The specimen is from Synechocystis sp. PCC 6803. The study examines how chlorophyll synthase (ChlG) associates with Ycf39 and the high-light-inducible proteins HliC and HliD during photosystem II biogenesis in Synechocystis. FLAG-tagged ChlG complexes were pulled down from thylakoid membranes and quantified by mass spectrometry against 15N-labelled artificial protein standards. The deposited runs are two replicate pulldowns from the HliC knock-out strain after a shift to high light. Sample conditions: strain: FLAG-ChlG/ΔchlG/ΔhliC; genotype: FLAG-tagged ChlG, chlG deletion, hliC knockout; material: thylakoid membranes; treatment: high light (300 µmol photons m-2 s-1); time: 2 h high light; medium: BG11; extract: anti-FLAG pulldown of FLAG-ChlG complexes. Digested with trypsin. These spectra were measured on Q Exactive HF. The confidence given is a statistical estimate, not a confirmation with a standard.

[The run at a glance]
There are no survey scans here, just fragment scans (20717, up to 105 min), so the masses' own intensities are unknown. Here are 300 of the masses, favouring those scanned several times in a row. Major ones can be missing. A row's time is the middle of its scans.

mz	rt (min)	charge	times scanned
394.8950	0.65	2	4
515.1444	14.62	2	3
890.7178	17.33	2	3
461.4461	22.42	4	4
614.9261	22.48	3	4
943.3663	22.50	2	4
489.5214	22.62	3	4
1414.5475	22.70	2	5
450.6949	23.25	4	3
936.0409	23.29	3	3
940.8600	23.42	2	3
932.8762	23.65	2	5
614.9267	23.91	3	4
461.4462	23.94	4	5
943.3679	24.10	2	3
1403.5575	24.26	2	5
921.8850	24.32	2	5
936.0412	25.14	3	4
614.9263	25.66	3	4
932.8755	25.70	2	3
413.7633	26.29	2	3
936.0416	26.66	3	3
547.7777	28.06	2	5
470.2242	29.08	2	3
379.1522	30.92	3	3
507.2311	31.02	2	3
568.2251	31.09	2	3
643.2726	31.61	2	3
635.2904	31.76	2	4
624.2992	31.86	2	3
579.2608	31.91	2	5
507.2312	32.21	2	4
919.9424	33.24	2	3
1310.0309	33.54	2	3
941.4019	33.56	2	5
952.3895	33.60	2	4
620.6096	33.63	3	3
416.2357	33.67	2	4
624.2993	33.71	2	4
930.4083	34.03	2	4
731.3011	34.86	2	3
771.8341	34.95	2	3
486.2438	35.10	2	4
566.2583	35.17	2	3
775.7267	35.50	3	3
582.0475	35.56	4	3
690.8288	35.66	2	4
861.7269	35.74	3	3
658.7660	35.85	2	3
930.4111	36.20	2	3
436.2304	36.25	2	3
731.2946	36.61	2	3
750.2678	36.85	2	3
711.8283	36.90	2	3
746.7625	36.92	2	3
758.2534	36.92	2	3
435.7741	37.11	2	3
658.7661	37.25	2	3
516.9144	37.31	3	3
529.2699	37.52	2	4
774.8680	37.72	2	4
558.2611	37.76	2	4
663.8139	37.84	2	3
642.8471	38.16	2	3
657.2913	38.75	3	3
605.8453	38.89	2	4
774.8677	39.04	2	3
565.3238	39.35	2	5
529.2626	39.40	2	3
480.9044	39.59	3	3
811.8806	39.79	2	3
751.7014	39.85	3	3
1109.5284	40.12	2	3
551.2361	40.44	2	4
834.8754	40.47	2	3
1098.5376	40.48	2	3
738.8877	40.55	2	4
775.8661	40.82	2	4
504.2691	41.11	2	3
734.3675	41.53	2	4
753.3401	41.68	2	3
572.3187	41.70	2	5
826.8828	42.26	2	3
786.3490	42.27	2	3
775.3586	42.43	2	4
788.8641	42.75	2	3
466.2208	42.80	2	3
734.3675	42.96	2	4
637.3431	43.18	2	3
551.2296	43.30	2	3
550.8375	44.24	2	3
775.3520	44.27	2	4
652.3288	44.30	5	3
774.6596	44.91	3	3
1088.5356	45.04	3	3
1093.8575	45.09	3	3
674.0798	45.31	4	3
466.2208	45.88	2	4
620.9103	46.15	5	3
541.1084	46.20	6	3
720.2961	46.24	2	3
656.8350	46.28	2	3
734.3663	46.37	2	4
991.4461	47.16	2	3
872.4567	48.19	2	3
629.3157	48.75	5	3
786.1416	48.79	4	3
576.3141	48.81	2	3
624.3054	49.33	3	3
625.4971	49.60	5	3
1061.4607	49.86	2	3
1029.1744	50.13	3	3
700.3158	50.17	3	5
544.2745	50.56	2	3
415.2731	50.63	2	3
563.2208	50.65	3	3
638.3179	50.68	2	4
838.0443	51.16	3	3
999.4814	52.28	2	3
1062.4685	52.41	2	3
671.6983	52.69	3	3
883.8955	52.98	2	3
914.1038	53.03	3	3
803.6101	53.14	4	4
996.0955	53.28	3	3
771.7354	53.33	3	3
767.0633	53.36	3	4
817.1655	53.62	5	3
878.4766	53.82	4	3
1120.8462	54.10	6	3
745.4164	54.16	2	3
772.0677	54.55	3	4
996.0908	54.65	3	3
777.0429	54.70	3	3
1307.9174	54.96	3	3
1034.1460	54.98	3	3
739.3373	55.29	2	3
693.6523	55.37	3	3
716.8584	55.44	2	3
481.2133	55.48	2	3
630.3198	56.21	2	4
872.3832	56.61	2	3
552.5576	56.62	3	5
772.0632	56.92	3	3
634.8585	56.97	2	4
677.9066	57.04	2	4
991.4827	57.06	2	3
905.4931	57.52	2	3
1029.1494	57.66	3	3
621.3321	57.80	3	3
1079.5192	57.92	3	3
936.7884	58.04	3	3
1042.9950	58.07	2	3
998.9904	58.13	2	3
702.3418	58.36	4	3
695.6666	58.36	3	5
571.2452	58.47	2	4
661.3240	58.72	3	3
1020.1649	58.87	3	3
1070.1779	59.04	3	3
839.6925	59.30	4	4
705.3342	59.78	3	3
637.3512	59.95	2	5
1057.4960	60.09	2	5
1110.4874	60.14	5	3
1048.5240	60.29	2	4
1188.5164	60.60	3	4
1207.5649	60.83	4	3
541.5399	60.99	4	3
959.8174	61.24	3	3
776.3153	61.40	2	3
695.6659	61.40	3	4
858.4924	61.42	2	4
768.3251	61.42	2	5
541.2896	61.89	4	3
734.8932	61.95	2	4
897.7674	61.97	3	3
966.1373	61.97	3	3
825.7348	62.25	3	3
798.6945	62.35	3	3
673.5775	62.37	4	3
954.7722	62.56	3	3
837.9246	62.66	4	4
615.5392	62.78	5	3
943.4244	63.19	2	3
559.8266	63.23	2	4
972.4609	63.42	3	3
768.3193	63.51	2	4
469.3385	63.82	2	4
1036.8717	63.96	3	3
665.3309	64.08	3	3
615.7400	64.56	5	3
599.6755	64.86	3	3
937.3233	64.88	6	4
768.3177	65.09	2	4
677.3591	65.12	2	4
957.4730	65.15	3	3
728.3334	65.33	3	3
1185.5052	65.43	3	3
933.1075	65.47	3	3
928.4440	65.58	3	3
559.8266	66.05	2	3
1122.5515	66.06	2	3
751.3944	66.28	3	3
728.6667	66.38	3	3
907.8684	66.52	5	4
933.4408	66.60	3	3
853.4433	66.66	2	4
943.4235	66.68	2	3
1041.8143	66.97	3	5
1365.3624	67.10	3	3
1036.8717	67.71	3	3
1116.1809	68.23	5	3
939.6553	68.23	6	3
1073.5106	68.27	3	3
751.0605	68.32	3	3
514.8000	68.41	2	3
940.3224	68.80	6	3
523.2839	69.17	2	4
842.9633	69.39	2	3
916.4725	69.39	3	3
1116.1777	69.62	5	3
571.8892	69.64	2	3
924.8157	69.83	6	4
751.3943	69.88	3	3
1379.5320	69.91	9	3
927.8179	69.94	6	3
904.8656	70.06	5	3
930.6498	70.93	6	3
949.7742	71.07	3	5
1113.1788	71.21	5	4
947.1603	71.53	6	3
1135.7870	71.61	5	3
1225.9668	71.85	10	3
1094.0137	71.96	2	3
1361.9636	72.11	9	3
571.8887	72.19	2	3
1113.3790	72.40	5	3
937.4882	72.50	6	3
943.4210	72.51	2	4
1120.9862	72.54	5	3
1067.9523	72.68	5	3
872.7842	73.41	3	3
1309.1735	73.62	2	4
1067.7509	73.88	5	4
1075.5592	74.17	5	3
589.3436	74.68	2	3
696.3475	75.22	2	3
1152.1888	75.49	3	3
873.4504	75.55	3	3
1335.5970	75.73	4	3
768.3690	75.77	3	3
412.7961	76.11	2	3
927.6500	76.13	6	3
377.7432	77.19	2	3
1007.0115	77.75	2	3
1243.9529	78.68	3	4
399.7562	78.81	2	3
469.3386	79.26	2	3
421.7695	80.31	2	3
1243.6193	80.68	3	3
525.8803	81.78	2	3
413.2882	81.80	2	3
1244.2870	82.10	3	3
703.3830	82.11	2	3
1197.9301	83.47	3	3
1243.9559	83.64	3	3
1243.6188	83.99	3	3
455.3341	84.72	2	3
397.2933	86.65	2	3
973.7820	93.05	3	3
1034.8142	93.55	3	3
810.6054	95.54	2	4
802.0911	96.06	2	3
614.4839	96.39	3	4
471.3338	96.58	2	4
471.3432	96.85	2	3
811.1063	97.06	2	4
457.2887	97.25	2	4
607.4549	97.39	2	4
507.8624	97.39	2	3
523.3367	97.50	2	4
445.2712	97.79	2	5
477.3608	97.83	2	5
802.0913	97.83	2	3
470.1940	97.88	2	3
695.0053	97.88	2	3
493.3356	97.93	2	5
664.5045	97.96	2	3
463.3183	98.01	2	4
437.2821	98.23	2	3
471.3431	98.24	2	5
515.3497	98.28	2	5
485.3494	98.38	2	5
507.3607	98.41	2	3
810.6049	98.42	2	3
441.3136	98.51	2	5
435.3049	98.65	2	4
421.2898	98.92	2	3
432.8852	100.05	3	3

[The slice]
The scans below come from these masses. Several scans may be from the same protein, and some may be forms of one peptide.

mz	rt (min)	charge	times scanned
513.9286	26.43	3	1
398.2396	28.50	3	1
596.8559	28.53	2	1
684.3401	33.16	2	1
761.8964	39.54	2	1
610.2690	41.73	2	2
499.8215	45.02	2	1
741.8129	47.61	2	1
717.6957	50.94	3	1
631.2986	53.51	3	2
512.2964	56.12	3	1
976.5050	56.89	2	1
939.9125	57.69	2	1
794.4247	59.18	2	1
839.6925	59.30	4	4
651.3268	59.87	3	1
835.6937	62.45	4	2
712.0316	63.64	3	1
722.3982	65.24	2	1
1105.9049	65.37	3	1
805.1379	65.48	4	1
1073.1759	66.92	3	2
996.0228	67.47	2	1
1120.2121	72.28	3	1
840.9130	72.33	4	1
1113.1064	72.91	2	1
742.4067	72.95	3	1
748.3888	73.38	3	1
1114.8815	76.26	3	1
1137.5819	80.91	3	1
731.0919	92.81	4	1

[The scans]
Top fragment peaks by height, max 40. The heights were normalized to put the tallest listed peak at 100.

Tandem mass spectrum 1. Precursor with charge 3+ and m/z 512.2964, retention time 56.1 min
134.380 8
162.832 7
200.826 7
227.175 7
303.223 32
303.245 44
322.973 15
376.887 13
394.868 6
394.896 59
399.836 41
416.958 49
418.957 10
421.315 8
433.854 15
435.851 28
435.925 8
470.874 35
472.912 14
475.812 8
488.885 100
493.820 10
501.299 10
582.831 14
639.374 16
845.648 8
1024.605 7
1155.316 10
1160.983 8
Peak identities: y8^2 at 501.299; y9^2 at 582.831; y10^2 at 639.374
Suggested sequence: SGILYPVIVRFDR (probable, 90%)
Source protein: Photosystem I reaction center subunit IV (psaE, P12975)

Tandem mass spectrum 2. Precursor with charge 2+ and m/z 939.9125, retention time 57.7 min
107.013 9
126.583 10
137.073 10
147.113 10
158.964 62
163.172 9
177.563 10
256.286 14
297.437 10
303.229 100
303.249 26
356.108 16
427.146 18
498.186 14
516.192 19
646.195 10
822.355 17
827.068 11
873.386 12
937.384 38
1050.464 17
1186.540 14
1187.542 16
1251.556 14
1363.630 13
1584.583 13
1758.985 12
Peak identities: y7 at 822.355; y8 at 937.384; y9 at 1050.464; y12 at 1363.630; b5 at 516.192; y8-CH4SO at 873.386; y11-CH4SO at 1186.540; b3-H2O at 356.108; b4-H2O at 427.146; b5-H2O at 498.186; y11-CH4SO isotope at 1187.542
Suggested sequence: EEDAAIEALDGAEWM(ox)GR (probable, 90%)
Source protein: RNA-binding protein (ssr1480, P73557)

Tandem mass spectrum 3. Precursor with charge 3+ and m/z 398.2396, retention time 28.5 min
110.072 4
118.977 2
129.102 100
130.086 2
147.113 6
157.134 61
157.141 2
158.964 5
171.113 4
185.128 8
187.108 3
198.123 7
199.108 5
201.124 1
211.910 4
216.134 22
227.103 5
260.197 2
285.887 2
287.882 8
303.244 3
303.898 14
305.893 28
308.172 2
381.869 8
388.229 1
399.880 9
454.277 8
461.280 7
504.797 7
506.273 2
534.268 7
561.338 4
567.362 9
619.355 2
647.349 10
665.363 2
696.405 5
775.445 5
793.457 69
Peak identities: y1 at 147.113; y2 at 260.197; y4 at 454.277; y5 at 567.362; y6 at 696.405; y7 at 793.457; y8^2 at 461.280; y9^2 at 504.797; y10^2 at 561.338; b2 at 185.128; y1-H2O at 129.102; y1-NH3 at 130.086; y7-H2O at 775.445; y7-H2O^2 at 388.229; a2 at 157.134; internal LG at 171.113; internal SK-H2O at 198.123; internal PE-CO at 199.108; internal LS at 201.124; internal SK at 216.134; internal PE at 227.103; internal LGH at 308.172; internal PELGH at 534.268; internal PELGHL at 647.349; immonium H at 110.072
Suggested sequence: ALSKPELGHLK (secure, 99%)
Source protein: Large ribosomal subunit protein uL3 (rplC, P73320)

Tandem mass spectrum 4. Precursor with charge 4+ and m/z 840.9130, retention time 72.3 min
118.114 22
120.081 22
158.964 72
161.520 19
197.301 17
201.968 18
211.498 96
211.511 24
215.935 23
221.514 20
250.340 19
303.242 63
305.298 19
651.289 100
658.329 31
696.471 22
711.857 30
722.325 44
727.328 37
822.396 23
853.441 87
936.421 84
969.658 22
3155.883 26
Peak identities: y6 at 651.289; y7 at 722.325; y9 at 936.421; b8 at 853.441; y7-CH4SO at 658.329; immonium F at 120.081
Suggested sequence: LTDAPNLQPGDAVTADIFQAGDLVDVAGQSM(ox)GR picked at isotope +2 (uncertain, 60%)
Source protein: Large ribosomal subunit protein uL3 (rplC, P73320), if the peptide is right

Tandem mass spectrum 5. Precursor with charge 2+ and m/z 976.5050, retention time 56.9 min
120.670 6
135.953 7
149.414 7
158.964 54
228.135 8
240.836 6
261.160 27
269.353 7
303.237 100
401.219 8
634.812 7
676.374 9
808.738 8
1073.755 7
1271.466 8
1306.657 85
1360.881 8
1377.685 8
Peak identities: y6 at 676.374; y12 at 1306.657; y13 at 1377.685; b2 at 261.160
Suggested sequence: FLVQSAPTNNGFFSPAVR (uncertain, 60%)
Source protein: Iron-regulated protein (frpC, P73019), if the peptide is right

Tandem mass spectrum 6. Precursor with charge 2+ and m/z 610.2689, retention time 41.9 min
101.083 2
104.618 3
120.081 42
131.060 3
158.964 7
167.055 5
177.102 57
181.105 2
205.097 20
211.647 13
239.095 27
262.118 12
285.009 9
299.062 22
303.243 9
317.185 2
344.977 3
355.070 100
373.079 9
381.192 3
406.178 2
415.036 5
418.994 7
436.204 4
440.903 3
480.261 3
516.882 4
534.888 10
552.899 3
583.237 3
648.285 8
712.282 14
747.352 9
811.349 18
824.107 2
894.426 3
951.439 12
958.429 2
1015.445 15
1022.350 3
Peak identities: y4 at 436.204; y5 at 583.237; y6 at 712.282; y7 at 811.349; y7^2 at 406.178; y9 at 1015.445; b2 at 205.097; b3 at 262.118; y6-CH4SO at 648.285; y7-CH4SO at 747.352; y9-CH4SO at 951.439; a2 at 177.102; immonium F at 120.081
Suggested sequence: GFGFVEM(ox)SSDK (secure, 99%)
Source protein: RNA-binding protein (ssr1480, P73557)

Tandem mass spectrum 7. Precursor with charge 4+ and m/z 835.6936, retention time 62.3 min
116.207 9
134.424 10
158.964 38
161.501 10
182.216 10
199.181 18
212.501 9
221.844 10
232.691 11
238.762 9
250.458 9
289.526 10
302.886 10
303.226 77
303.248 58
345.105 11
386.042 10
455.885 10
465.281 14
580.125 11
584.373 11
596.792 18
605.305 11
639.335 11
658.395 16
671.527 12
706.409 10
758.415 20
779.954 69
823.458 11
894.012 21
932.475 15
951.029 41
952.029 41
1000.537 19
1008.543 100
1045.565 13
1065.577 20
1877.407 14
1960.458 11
Peak identities: nothing assigned
Suggested sequence: unidentified

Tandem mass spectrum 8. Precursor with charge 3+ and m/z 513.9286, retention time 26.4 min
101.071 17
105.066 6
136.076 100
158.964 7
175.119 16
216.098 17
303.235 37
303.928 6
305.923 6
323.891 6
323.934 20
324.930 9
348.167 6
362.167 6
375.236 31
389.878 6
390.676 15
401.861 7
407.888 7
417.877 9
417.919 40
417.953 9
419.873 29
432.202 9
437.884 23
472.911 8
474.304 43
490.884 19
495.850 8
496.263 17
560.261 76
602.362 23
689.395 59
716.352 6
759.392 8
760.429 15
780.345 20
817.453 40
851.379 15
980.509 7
Peak identities: y1 at 175.119; y3 at 375.236; y4 at 474.304; y5 at 602.362; y6 at 689.395; y7 at 760.429; y8 at 817.453; y9 at 980.509; b4 at 432.202; b5 at 560.261; b6^2 at 362.167; b7 at 780.345; b7^2 at 390.676; b8 at 851.379; b5-CH4SO at 496.263; b7-CH4SO at 716.352; internal SQ at 216.098; immonium Q at 101.071; immonium Y at 136.076
Suggested sequence: RM(ox)AGQYGASQVTVR (secure, 99%)
Source protein: Large ribosomal subunit protein uL3 (rplC, P73320)

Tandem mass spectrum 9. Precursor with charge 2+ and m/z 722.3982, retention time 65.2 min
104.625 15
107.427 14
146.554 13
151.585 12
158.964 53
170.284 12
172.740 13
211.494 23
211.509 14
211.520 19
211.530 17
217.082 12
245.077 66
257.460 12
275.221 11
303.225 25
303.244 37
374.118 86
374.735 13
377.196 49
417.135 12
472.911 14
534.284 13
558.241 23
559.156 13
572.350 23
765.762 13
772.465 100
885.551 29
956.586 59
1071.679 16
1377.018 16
Peak identities: y5 at 572.350; y7 at 772.465; y8 at 885.551; y9 at 956.586; b2 at 245.077; b3 at 374.118; b5 at 558.241; a2 at 217.082
Suggested sequence: DEELAISLIQVGR picked at isotope +1 (secure, 99%)
Source protein: Slr0645 protein (slr0645, Q55727)

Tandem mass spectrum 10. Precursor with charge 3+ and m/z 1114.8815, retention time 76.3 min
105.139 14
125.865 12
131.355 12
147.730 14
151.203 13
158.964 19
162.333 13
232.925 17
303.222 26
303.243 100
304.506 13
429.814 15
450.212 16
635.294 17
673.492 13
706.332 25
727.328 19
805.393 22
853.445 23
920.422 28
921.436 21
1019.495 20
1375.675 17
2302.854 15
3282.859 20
Peak identities: y4 at 450.212; y6 at 635.294; y7 at 706.332; y8 at 805.393; y9 at 920.422; y10 at 1019.495; y14 at 1375.675; b8 at 853.445
Suggested sequence: LTDAPNLQPGDAVTADIFQAGDLVDVAGQSMGR (probable, 90%)
Source protein: Large ribosomal subunit protein uL3 (rplC, P73320)

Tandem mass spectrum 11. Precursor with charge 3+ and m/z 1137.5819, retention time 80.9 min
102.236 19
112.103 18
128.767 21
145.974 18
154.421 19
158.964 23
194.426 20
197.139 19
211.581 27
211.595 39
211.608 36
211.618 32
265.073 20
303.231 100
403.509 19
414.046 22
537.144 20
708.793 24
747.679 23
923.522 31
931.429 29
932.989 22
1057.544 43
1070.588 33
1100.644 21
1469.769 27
Peak identities: y9 at 923.522; y10 at 1070.588; y19^2 at 1057.544
Suggested sequence: EDMENVVIVGPLPGEQYQEIVFPVLSPDPAK picked at isotope +1 (uncertain, 55%)
Source protein: Cytochrome f (petA, P26287), if the peptide is right

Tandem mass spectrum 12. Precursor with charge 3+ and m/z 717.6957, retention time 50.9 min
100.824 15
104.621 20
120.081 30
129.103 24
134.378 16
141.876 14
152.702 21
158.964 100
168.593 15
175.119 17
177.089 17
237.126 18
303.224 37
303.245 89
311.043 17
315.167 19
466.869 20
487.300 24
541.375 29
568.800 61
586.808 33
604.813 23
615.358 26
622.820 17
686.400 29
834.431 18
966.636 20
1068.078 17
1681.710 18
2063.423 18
Peak identities: y1 at 175.119; y5 at 487.300; y6 at 615.358; y7 at 686.400; b3 at 315.167; immonium F at 120.081
Suggested sequence: DKAPSAQETFLQM(ox)AQAAGLR picked at isotope +2 (probable, 90%)
Source protein: Protein translocase subunit SecY (secY, P77964)

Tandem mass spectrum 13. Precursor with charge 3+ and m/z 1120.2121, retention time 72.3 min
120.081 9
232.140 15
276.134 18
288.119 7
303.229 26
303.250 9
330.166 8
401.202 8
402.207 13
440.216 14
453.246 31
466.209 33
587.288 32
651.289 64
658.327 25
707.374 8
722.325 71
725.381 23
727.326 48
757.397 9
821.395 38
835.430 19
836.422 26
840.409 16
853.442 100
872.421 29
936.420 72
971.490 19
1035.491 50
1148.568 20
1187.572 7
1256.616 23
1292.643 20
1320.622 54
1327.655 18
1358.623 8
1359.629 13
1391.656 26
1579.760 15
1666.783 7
Relative to scan 10, this peptide measures about 15.99 Da heavier. Recurring here: that scan's b8. Shifted by that mass: scan 10's y4 to 466.209, y6 to 651.289, y7 to 722.325, y8 to 821.395, y9 to 936.420.
Peak identities: y2 at 232.140; y4 at 466.209; y6 at 651.289; y7 at 722.325; y8 at 821.395; y9 at 936.420; y10 at 1035.491; y11 at 1148.568; y13 at 1320.622; y14 at 1391.656; y16 at 1666.783; b3 at 330.166; b4 at 401.202; b7 at 725.381; b8 at 853.442; b13 at 1292.643; b16 at 1579.760; y4-CH4SO at 402.207; y6-CH4SO at 587.288; y7-CH4SO at 658.327; y8-CH4SO at 757.397; y9-CH4SO at 872.421; y10-CH4SO at 971.490; y13-CH4SO at 1256.616; y14-CH4SO at 1327.655; b7-H2O at 707.374; b8-H2O at 835.430; b8-NH3 at 836.422; internal FQ at 276.134; internal TDA at 288.119; internal PGDAV at 440.216; internal PNLQ at 453.246; immonium F at 120.081
Suggested sequence: LTDAPNLQPGDAVTADIFQAGDLVDVAGQSM(ox)GR (secure, 99%)
Source protein: Large ribosomal subunit protein uL3 (rplC, P73320)

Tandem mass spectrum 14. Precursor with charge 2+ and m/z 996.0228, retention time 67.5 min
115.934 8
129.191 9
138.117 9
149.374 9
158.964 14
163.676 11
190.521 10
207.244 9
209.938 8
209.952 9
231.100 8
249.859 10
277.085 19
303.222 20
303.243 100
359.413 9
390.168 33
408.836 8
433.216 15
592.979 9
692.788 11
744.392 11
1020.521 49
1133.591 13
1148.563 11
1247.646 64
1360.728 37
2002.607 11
Peak identities: y4 at 433.216; y10 at 1020.521; y11 at 1133.591; y12 at 1247.646; y13 at 1360.728; b2 at 277.085; b3 at 390.168; b6 at 744.392
Suggested sequence: M(ox)EIQLINIGFGNIVSGNR (probable, 90%)
Source protein: Putative regulatory protein ssl2874 (ssl2874, P74607)

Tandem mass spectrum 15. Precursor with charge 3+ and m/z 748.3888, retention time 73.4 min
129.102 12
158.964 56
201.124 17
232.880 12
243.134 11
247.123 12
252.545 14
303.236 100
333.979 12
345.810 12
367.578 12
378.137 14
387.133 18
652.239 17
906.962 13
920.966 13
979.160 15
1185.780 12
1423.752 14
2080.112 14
Peak identities: nothing assigned
Suggested sequence: no reliable match

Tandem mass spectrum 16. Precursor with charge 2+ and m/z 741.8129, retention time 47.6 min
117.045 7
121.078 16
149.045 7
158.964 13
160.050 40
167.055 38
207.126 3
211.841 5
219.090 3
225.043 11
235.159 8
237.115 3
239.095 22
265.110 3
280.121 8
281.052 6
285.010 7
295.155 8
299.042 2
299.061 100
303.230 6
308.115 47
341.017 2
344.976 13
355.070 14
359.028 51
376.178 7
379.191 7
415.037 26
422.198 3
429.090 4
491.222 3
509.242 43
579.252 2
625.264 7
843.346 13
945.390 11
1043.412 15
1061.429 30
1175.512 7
Peak identities: nothing assigned
Suggested sequence: none found

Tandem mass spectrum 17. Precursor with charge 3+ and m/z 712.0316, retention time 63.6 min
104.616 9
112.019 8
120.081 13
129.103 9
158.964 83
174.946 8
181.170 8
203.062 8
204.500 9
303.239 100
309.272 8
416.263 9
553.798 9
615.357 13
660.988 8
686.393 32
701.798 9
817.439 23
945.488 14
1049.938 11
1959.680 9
Peak identities: y4 at 416.263; y6 at 615.357; y7 at 686.393; y8 at 817.439; y9 at 945.488; immonium F at 120.081
Suggested sequence: DKAPSAQETFLQMAQAAGLR picked at isotope +1 (probable, 90%)
Source protein: Protein translocase subunit SecY (secY, P77964)

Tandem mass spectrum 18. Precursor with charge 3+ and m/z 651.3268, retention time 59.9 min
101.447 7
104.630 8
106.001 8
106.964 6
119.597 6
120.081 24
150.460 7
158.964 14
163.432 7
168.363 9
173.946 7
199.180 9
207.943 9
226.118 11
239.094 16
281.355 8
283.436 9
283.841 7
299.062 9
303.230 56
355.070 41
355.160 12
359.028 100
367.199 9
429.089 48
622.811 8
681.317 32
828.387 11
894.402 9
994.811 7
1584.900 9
Peak identities: y3 at 367.199; y6 at 681.317; y7 at 828.387; a2 at 199.180; immonium F at 120.081
Suggested sequence: ILPQEVVDETFGEQYGK (uncertain, 60%)
Source protein: Chloroplast import-associated channel IAP75 (IAP75, P73472), if the peptide is right

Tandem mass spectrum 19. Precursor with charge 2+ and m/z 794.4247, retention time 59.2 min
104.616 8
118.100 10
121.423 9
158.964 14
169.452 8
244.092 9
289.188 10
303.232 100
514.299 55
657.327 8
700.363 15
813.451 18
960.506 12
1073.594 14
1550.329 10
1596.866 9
Peak identities: y3 at 289.188; y5 at 514.299; y7 at 700.363; y8 at 813.451; y9 at 960.506; y10 at 1073.594; internal NE at 244.092
Suggested sequence: GTNELLFLADPQAAK (probable, 90%)
Source protein: Sll1696 protein (sll1696, P73702)

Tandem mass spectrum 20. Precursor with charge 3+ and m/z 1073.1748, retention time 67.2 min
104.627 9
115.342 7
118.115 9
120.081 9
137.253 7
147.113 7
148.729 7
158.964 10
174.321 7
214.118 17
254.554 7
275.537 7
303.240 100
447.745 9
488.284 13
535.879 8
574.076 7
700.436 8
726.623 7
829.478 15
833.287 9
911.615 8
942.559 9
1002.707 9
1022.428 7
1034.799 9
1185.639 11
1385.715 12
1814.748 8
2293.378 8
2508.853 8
Peak identities: y1 at 147.113; y5 at 488.284; y7 at 700.436; y8 at 829.478; y9 at 942.559; y11 at 1185.639; y13 at 1385.715; b2 at 214.118; b18-NH3 at 1814.748; immonium F at 120.081
Suggested sequence: VNYN(deam)GFSGSASGVNTNNFAENELELVQAAAK picked at isotope +1 (uncertain, 60%) / VNYNGFSGSASGVNTN(deam)NFAENELELVQAAAK picked at isotope +1 (outside chance, 10%) / VNYNGFSGSASGVN(deam)TNNFAENELELVQAAAK picked at isotope +1 (outside chance, 10%) / VNYNGFSGSASGVNTNN(deam)FAENELELVQAAAK picked at isotope +1 (outside chance, 5%)
Source protein: Photosystem I reaction center subunit IV (psaE, P12975)

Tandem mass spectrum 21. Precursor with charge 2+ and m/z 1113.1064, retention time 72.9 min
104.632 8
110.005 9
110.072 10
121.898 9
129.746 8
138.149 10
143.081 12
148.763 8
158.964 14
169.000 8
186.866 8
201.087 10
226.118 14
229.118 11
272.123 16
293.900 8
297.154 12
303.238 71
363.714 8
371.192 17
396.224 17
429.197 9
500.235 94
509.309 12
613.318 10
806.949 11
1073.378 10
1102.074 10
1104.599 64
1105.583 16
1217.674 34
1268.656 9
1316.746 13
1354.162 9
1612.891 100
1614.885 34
Peak identities: y10 at 1104.599; y11 at 1217.674; y12 at 1316.746; y15 at 1612.891; y15^2 at 806.949; b2 at 143.081; b3 at 272.123; b4 at 371.192; b5 at 500.235; b6 at 613.318; internal AE at 201.087; internal PQ at 226.118; internal EV at 229.118; internal PQA at 297.154; internal PQAV at 396.224; internal AEVE at 429.197; internal PQAVL at 509.309
Suggested sequence: AAEVEIPQAVLPDTVFEAVVK (probable, 90%)
Source protein: Cytochrome f (petA, P26287)

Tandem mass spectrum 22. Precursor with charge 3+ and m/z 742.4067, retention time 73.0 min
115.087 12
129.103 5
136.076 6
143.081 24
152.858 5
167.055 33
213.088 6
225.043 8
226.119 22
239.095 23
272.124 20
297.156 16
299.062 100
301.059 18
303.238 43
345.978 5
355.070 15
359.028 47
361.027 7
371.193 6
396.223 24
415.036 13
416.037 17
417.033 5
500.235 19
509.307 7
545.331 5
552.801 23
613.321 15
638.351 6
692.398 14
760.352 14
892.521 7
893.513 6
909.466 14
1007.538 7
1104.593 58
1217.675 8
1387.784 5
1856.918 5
The same neutral mass as scan 21, at another charge and at about the same time. Shared peaks include scan 21's b2, b3, b4, b5, b6, y10 and y11.
Peak identities: y5 at 545.331; y6 at 692.398; y8 at 892.521; y9 at 1007.538; y10 at 1104.593; y10^2 at 552.801; y11 at 1217.675; y13 at 1387.784; b2 at 143.081; b3 at 272.124; b4 at 371.193; b5 at 500.235; b6 at 613.321; b9 at 909.466; y1-H2O at 129.103; a2 at 115.087; internal PQA at 297.156; internal PQAV at 396.223; internal PQAVL at 509.307
Suggested sequence: AAEVEIPQAVLPDTVFEAVVK (secure, 99%)
Source protein: Cytochrome f (petA, P26287)

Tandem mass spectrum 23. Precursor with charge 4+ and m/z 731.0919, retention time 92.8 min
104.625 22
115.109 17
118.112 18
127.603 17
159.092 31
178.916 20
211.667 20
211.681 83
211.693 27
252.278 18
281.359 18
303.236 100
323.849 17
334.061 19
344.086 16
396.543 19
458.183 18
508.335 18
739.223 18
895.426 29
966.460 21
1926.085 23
Peak identities: nothing assigned
Suggested sequence: no peptide assigned

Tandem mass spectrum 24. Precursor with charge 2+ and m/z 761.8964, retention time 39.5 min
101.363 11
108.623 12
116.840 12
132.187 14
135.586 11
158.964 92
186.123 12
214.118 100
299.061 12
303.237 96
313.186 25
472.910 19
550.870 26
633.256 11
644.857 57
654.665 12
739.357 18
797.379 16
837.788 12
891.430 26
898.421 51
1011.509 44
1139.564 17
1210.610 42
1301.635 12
Peak identities: y7 at 797.379; y8 at 898.421; y9 at 1011.509; y10 at 1139.564; y11 at 1210.610; b2 at 214.118; b3 at 313.186; a2 at 186.123
Suggested sequence: VNVAQLTSQGQSYK (probable, 90%)
Source protein: Membrane protein (pilM, P74186)

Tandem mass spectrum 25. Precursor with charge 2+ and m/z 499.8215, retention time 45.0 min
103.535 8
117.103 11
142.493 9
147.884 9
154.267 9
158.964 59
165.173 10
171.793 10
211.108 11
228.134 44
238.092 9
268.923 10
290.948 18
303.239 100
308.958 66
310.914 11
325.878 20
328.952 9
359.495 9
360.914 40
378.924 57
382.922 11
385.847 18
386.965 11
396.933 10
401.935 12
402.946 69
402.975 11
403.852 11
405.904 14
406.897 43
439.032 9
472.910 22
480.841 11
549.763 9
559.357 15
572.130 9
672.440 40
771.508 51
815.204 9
Peak identities: y5 at 559.357; y6 at 672.440; y7 at 771.508; b2 at 228.134; b2-NH3 at 211.108
Suggested sequence: VQVLLVATR (probable, 90%)
Source protein: Membrane protein (pilM, P74186)

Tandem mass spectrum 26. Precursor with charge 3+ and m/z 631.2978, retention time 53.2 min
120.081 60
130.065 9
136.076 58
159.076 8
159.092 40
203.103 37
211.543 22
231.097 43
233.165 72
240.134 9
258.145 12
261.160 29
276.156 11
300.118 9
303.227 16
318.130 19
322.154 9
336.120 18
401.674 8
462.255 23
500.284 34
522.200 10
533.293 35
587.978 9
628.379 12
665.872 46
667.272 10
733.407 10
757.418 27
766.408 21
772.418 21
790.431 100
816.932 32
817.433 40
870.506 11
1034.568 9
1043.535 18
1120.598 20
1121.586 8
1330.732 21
Peak identities: y2 at 276.156; y4 at 462.255; y5 at 533.293; y7 at 733.407; y8 at 790.431; b2 at 231.097; b3 at 318.130; b5 at 667.272; y2-H2O at 258.145; y8-H2O at 772.418; y11-H2O at 1043.535; b3-H2O at 300.118; a2 at 203.103; internal GT at 159.076; internal YGD at 336.120; internal WYGD at 522.200; immonium Y at 136.076; immonium W at 159.092
Suggested sequence: TESYWYGDVGTVASVEK picked at isotope +1 (secure, 99%)
Source protein: Photosystem I reaction center subunit IV (psaE, P12975)

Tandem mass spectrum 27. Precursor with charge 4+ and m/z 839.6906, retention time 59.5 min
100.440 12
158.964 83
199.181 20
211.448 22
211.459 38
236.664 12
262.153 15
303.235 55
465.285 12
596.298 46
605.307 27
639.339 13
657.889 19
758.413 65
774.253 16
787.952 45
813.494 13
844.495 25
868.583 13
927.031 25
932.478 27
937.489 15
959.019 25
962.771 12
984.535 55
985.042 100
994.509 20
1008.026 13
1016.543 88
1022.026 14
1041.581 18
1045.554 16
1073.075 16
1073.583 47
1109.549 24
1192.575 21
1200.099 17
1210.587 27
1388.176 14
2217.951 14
Peak identities: nothing assigned
Suggested sequence: unassigned

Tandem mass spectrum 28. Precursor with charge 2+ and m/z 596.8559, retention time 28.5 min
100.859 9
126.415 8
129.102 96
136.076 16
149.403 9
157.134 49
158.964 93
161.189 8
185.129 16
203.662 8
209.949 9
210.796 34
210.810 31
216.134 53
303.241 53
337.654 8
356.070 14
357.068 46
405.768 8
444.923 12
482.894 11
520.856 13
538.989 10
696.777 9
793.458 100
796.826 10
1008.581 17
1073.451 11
Peak identities: y7 at 793.458; y9 at 1008.581; b2 at 185.129; y1-H2O at 129.102; a2 at 157.134
Suggested sequence: ALSKPELGHLK (uncertain, 60%)
Source protein: Large ribosomal subunit protein uL3 (rplC, P73320), if the peptide is right

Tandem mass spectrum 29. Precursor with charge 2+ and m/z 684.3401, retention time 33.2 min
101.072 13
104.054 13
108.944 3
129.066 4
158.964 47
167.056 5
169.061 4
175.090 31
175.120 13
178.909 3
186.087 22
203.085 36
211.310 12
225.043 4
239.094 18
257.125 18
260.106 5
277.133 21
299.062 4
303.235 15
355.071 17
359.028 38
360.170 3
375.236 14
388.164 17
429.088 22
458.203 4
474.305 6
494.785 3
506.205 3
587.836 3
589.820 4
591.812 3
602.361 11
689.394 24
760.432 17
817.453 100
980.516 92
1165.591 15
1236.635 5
Compared with scan 8, the neutral mass is about 172.10 Da lighter. Recurring here: scan 8's y1, y3, y4, y5, y6, y7, y8 and y9. Shifted by that mass: scan 8's b4 to 260.106 (b3 here), b5 to 388.164 (b4 here).
Peak identities: y1 at 175.120; y3 at 375.236; y4 at 474.305; y5 at 602.361; y6 at 689.394; y7 at 760.432; y8 at 817.453; y9 at 980.516; y11 at 1165.591; y12 at 1236.635; b2 at 203.085; b3 at 260.106; b4 at 388.164; a2 at 175.090; a4 at 360.170; internal AG at 129.066; internal GQ at 186.087; internal AGQ at 257.125; immonium Q at 101.072; immonium M at 104.054
Suggested sequence: MAGQYGASQVTVR (secure, 99%)
Source protein: Large ribosomal subunit protein uL3 (rplC, P73320)

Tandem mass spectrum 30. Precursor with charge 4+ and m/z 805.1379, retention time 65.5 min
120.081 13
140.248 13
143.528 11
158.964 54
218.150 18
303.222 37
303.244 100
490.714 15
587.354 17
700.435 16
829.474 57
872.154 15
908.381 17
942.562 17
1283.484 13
Peak identities: y2 at 218.150; y6 at 587.354; y7 at 700.435; y8 at 829.474; y9 at 942.562; b9-H2O at 908.381; immonium F at 120.081
Suggested sequence: VNYNGFSGSASGVNTNNFAENELELVQAAAK picked at isotope +2 (uncertain, 60%)
Source protein: Photosystem I reaction center subunit IV (psaE, P12975), if the peptide is right

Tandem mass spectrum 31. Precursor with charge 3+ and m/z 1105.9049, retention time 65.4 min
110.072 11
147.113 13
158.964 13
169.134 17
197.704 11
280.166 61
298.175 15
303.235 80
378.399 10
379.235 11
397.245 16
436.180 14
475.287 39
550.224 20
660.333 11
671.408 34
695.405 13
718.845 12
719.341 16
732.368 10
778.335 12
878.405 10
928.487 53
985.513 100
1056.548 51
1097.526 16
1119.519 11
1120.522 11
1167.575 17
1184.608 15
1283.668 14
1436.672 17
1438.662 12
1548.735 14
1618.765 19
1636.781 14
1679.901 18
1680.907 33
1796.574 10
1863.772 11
Peak identities: y1 at 147.113; y4 at 475.287; y6 at 671.408; y8 at 928.487; y9 at 985.513; y10 at 1056.548; y11 at 1184.608; y12 at 1283.668; y16 at 1679.901; b6 at 660.333; b13 at 1436.672; b15 at 1636.781; y11-NH3 at 1167.575; b15-H2O at 1618.765; internal SIP-H2O at 280.166; internal SIP at 298.175; internal SIPV at 397.245; y16 isotope at 1680.907
Suggested sequence: LGM(ox)TQIFDQESGISIPVTVVQAGPC(cam)PVTQVK (probable, 90%)
Source protein: Large ribosomal subunit protein uL3 (rplC, P73320)

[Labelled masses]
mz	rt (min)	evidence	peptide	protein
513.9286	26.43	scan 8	RM(ox)AGQYGASQVTVR	rplC
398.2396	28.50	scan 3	ALSKPELGHLK	rplC
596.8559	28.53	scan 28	ALSKPELGHLK (uncertain)	rplC, if the peptide is right
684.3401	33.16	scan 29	MAGQYGASQVTVR	rplC
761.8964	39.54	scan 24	VNVAQLTSQGQSYK	pilM
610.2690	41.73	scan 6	GFGFVEM(ox)SSDK	RNA-binding protein (P73557)
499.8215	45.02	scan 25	VQVLLVATR	pilM
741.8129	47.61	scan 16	unassigned	-
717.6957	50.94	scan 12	DKAPSAQETFLQM(ox)AQAAGLR picked at isotope +2	secY
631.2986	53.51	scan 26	TESYWYGDVGTVASVEK picked at isotope +1	psaE
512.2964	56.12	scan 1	SGILYPVIVRFDR	psaE
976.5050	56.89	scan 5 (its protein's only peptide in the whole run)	FLVQSAPTNNGFFSPAVR (uncertain)	frpC, if the peptide is right (rests on one peptide)
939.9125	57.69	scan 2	EEDAAIEALDGAEWM(ox)GR	RNA-binding protein (P73557)
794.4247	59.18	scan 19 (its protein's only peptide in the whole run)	GTNELLFLADPQAAK	Sll1696 protein (P73702) (rests on one peptide)
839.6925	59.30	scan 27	unassigned	-
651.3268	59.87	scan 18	ILPQEVVDETFGEQYGK (uncertain)	IAP75, if the peptide is right
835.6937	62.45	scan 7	unassigned	-
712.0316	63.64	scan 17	DKAPSAQETFLQMAQAAGLR picked at isotope +1	secY
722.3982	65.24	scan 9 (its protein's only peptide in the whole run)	DEELAISLIQVGR picked at isotope +1	Slr0645 protein (Q55727) (rests on one peptide)
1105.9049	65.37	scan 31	LGM(ox)TQIFDQESGISIPVTVVQAGPC(cam)PVTQVK	rplC
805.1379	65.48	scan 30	VNYNGFSGSASGVNTNNFAENELELVQAAAK picked at isotope +2 (uncertain)	psaE, if the peptide is right
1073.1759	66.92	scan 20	VNYN(deam)GFSGSASGVNTNNFAENELELVQAAAK picked at isotope +1 (uncertain)	psaE
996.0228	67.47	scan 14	M(ox)EIQLINIGFGNIVSGNR	ssl2874
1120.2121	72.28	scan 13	LTDAPNLQPGDAVTADIFQAGDLVDVAGQSM(ox)GR	rplC
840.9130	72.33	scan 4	LTDAPNLQPGDAVTADIFQAGDLVDVAGQSM(ox)GR picked at isotope +2 (uncertain)	rplC, if the peptide is right
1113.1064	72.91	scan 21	AAEVEIPQAVLPDTVFEAVVK	petA
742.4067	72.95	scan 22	AAEVEIPQAVLPDTVFEAVVK	petA
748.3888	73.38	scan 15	unassigned	-
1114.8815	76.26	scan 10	LTDAPNLQPGDAVTADIFQAGDLVDVAGQSMGR	rplC
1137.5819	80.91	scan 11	EDMENVVIVGPLPGEQYQEIVFPVLSPDPAK picked at isotope +1 (uncertain)	petA, if the peptide is right
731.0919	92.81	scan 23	unassigned	-

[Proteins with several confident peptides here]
- Scans 1, 20 and 26: 3 peptides of Photosystem I reaction center subunit IV (psaE, P12975). These scans cover residues 14-74 of its 74 residues. Scan 30 may belong here too.
- Scans 2 and 6: 2 peptides of RNA-binding protein (ssr1480, P73557). These scans cover residues 43-70 of its 83 residues.
- Scans 3, 8, 10, 13, 29 and 31: 5 peptides of Large ribosomal subunit protein uL3 (rplC, P73320). These scans cover residues 10-40, 61-71, 86-118 and 161-174 of its 213 residues. Scans 4 and 28 may belong here too.
- Scans 24 and 25: 2 peptides of Membrane protein (pilM, P74186). These scans cover residues 25-38 and 145-153 of its 367 residues.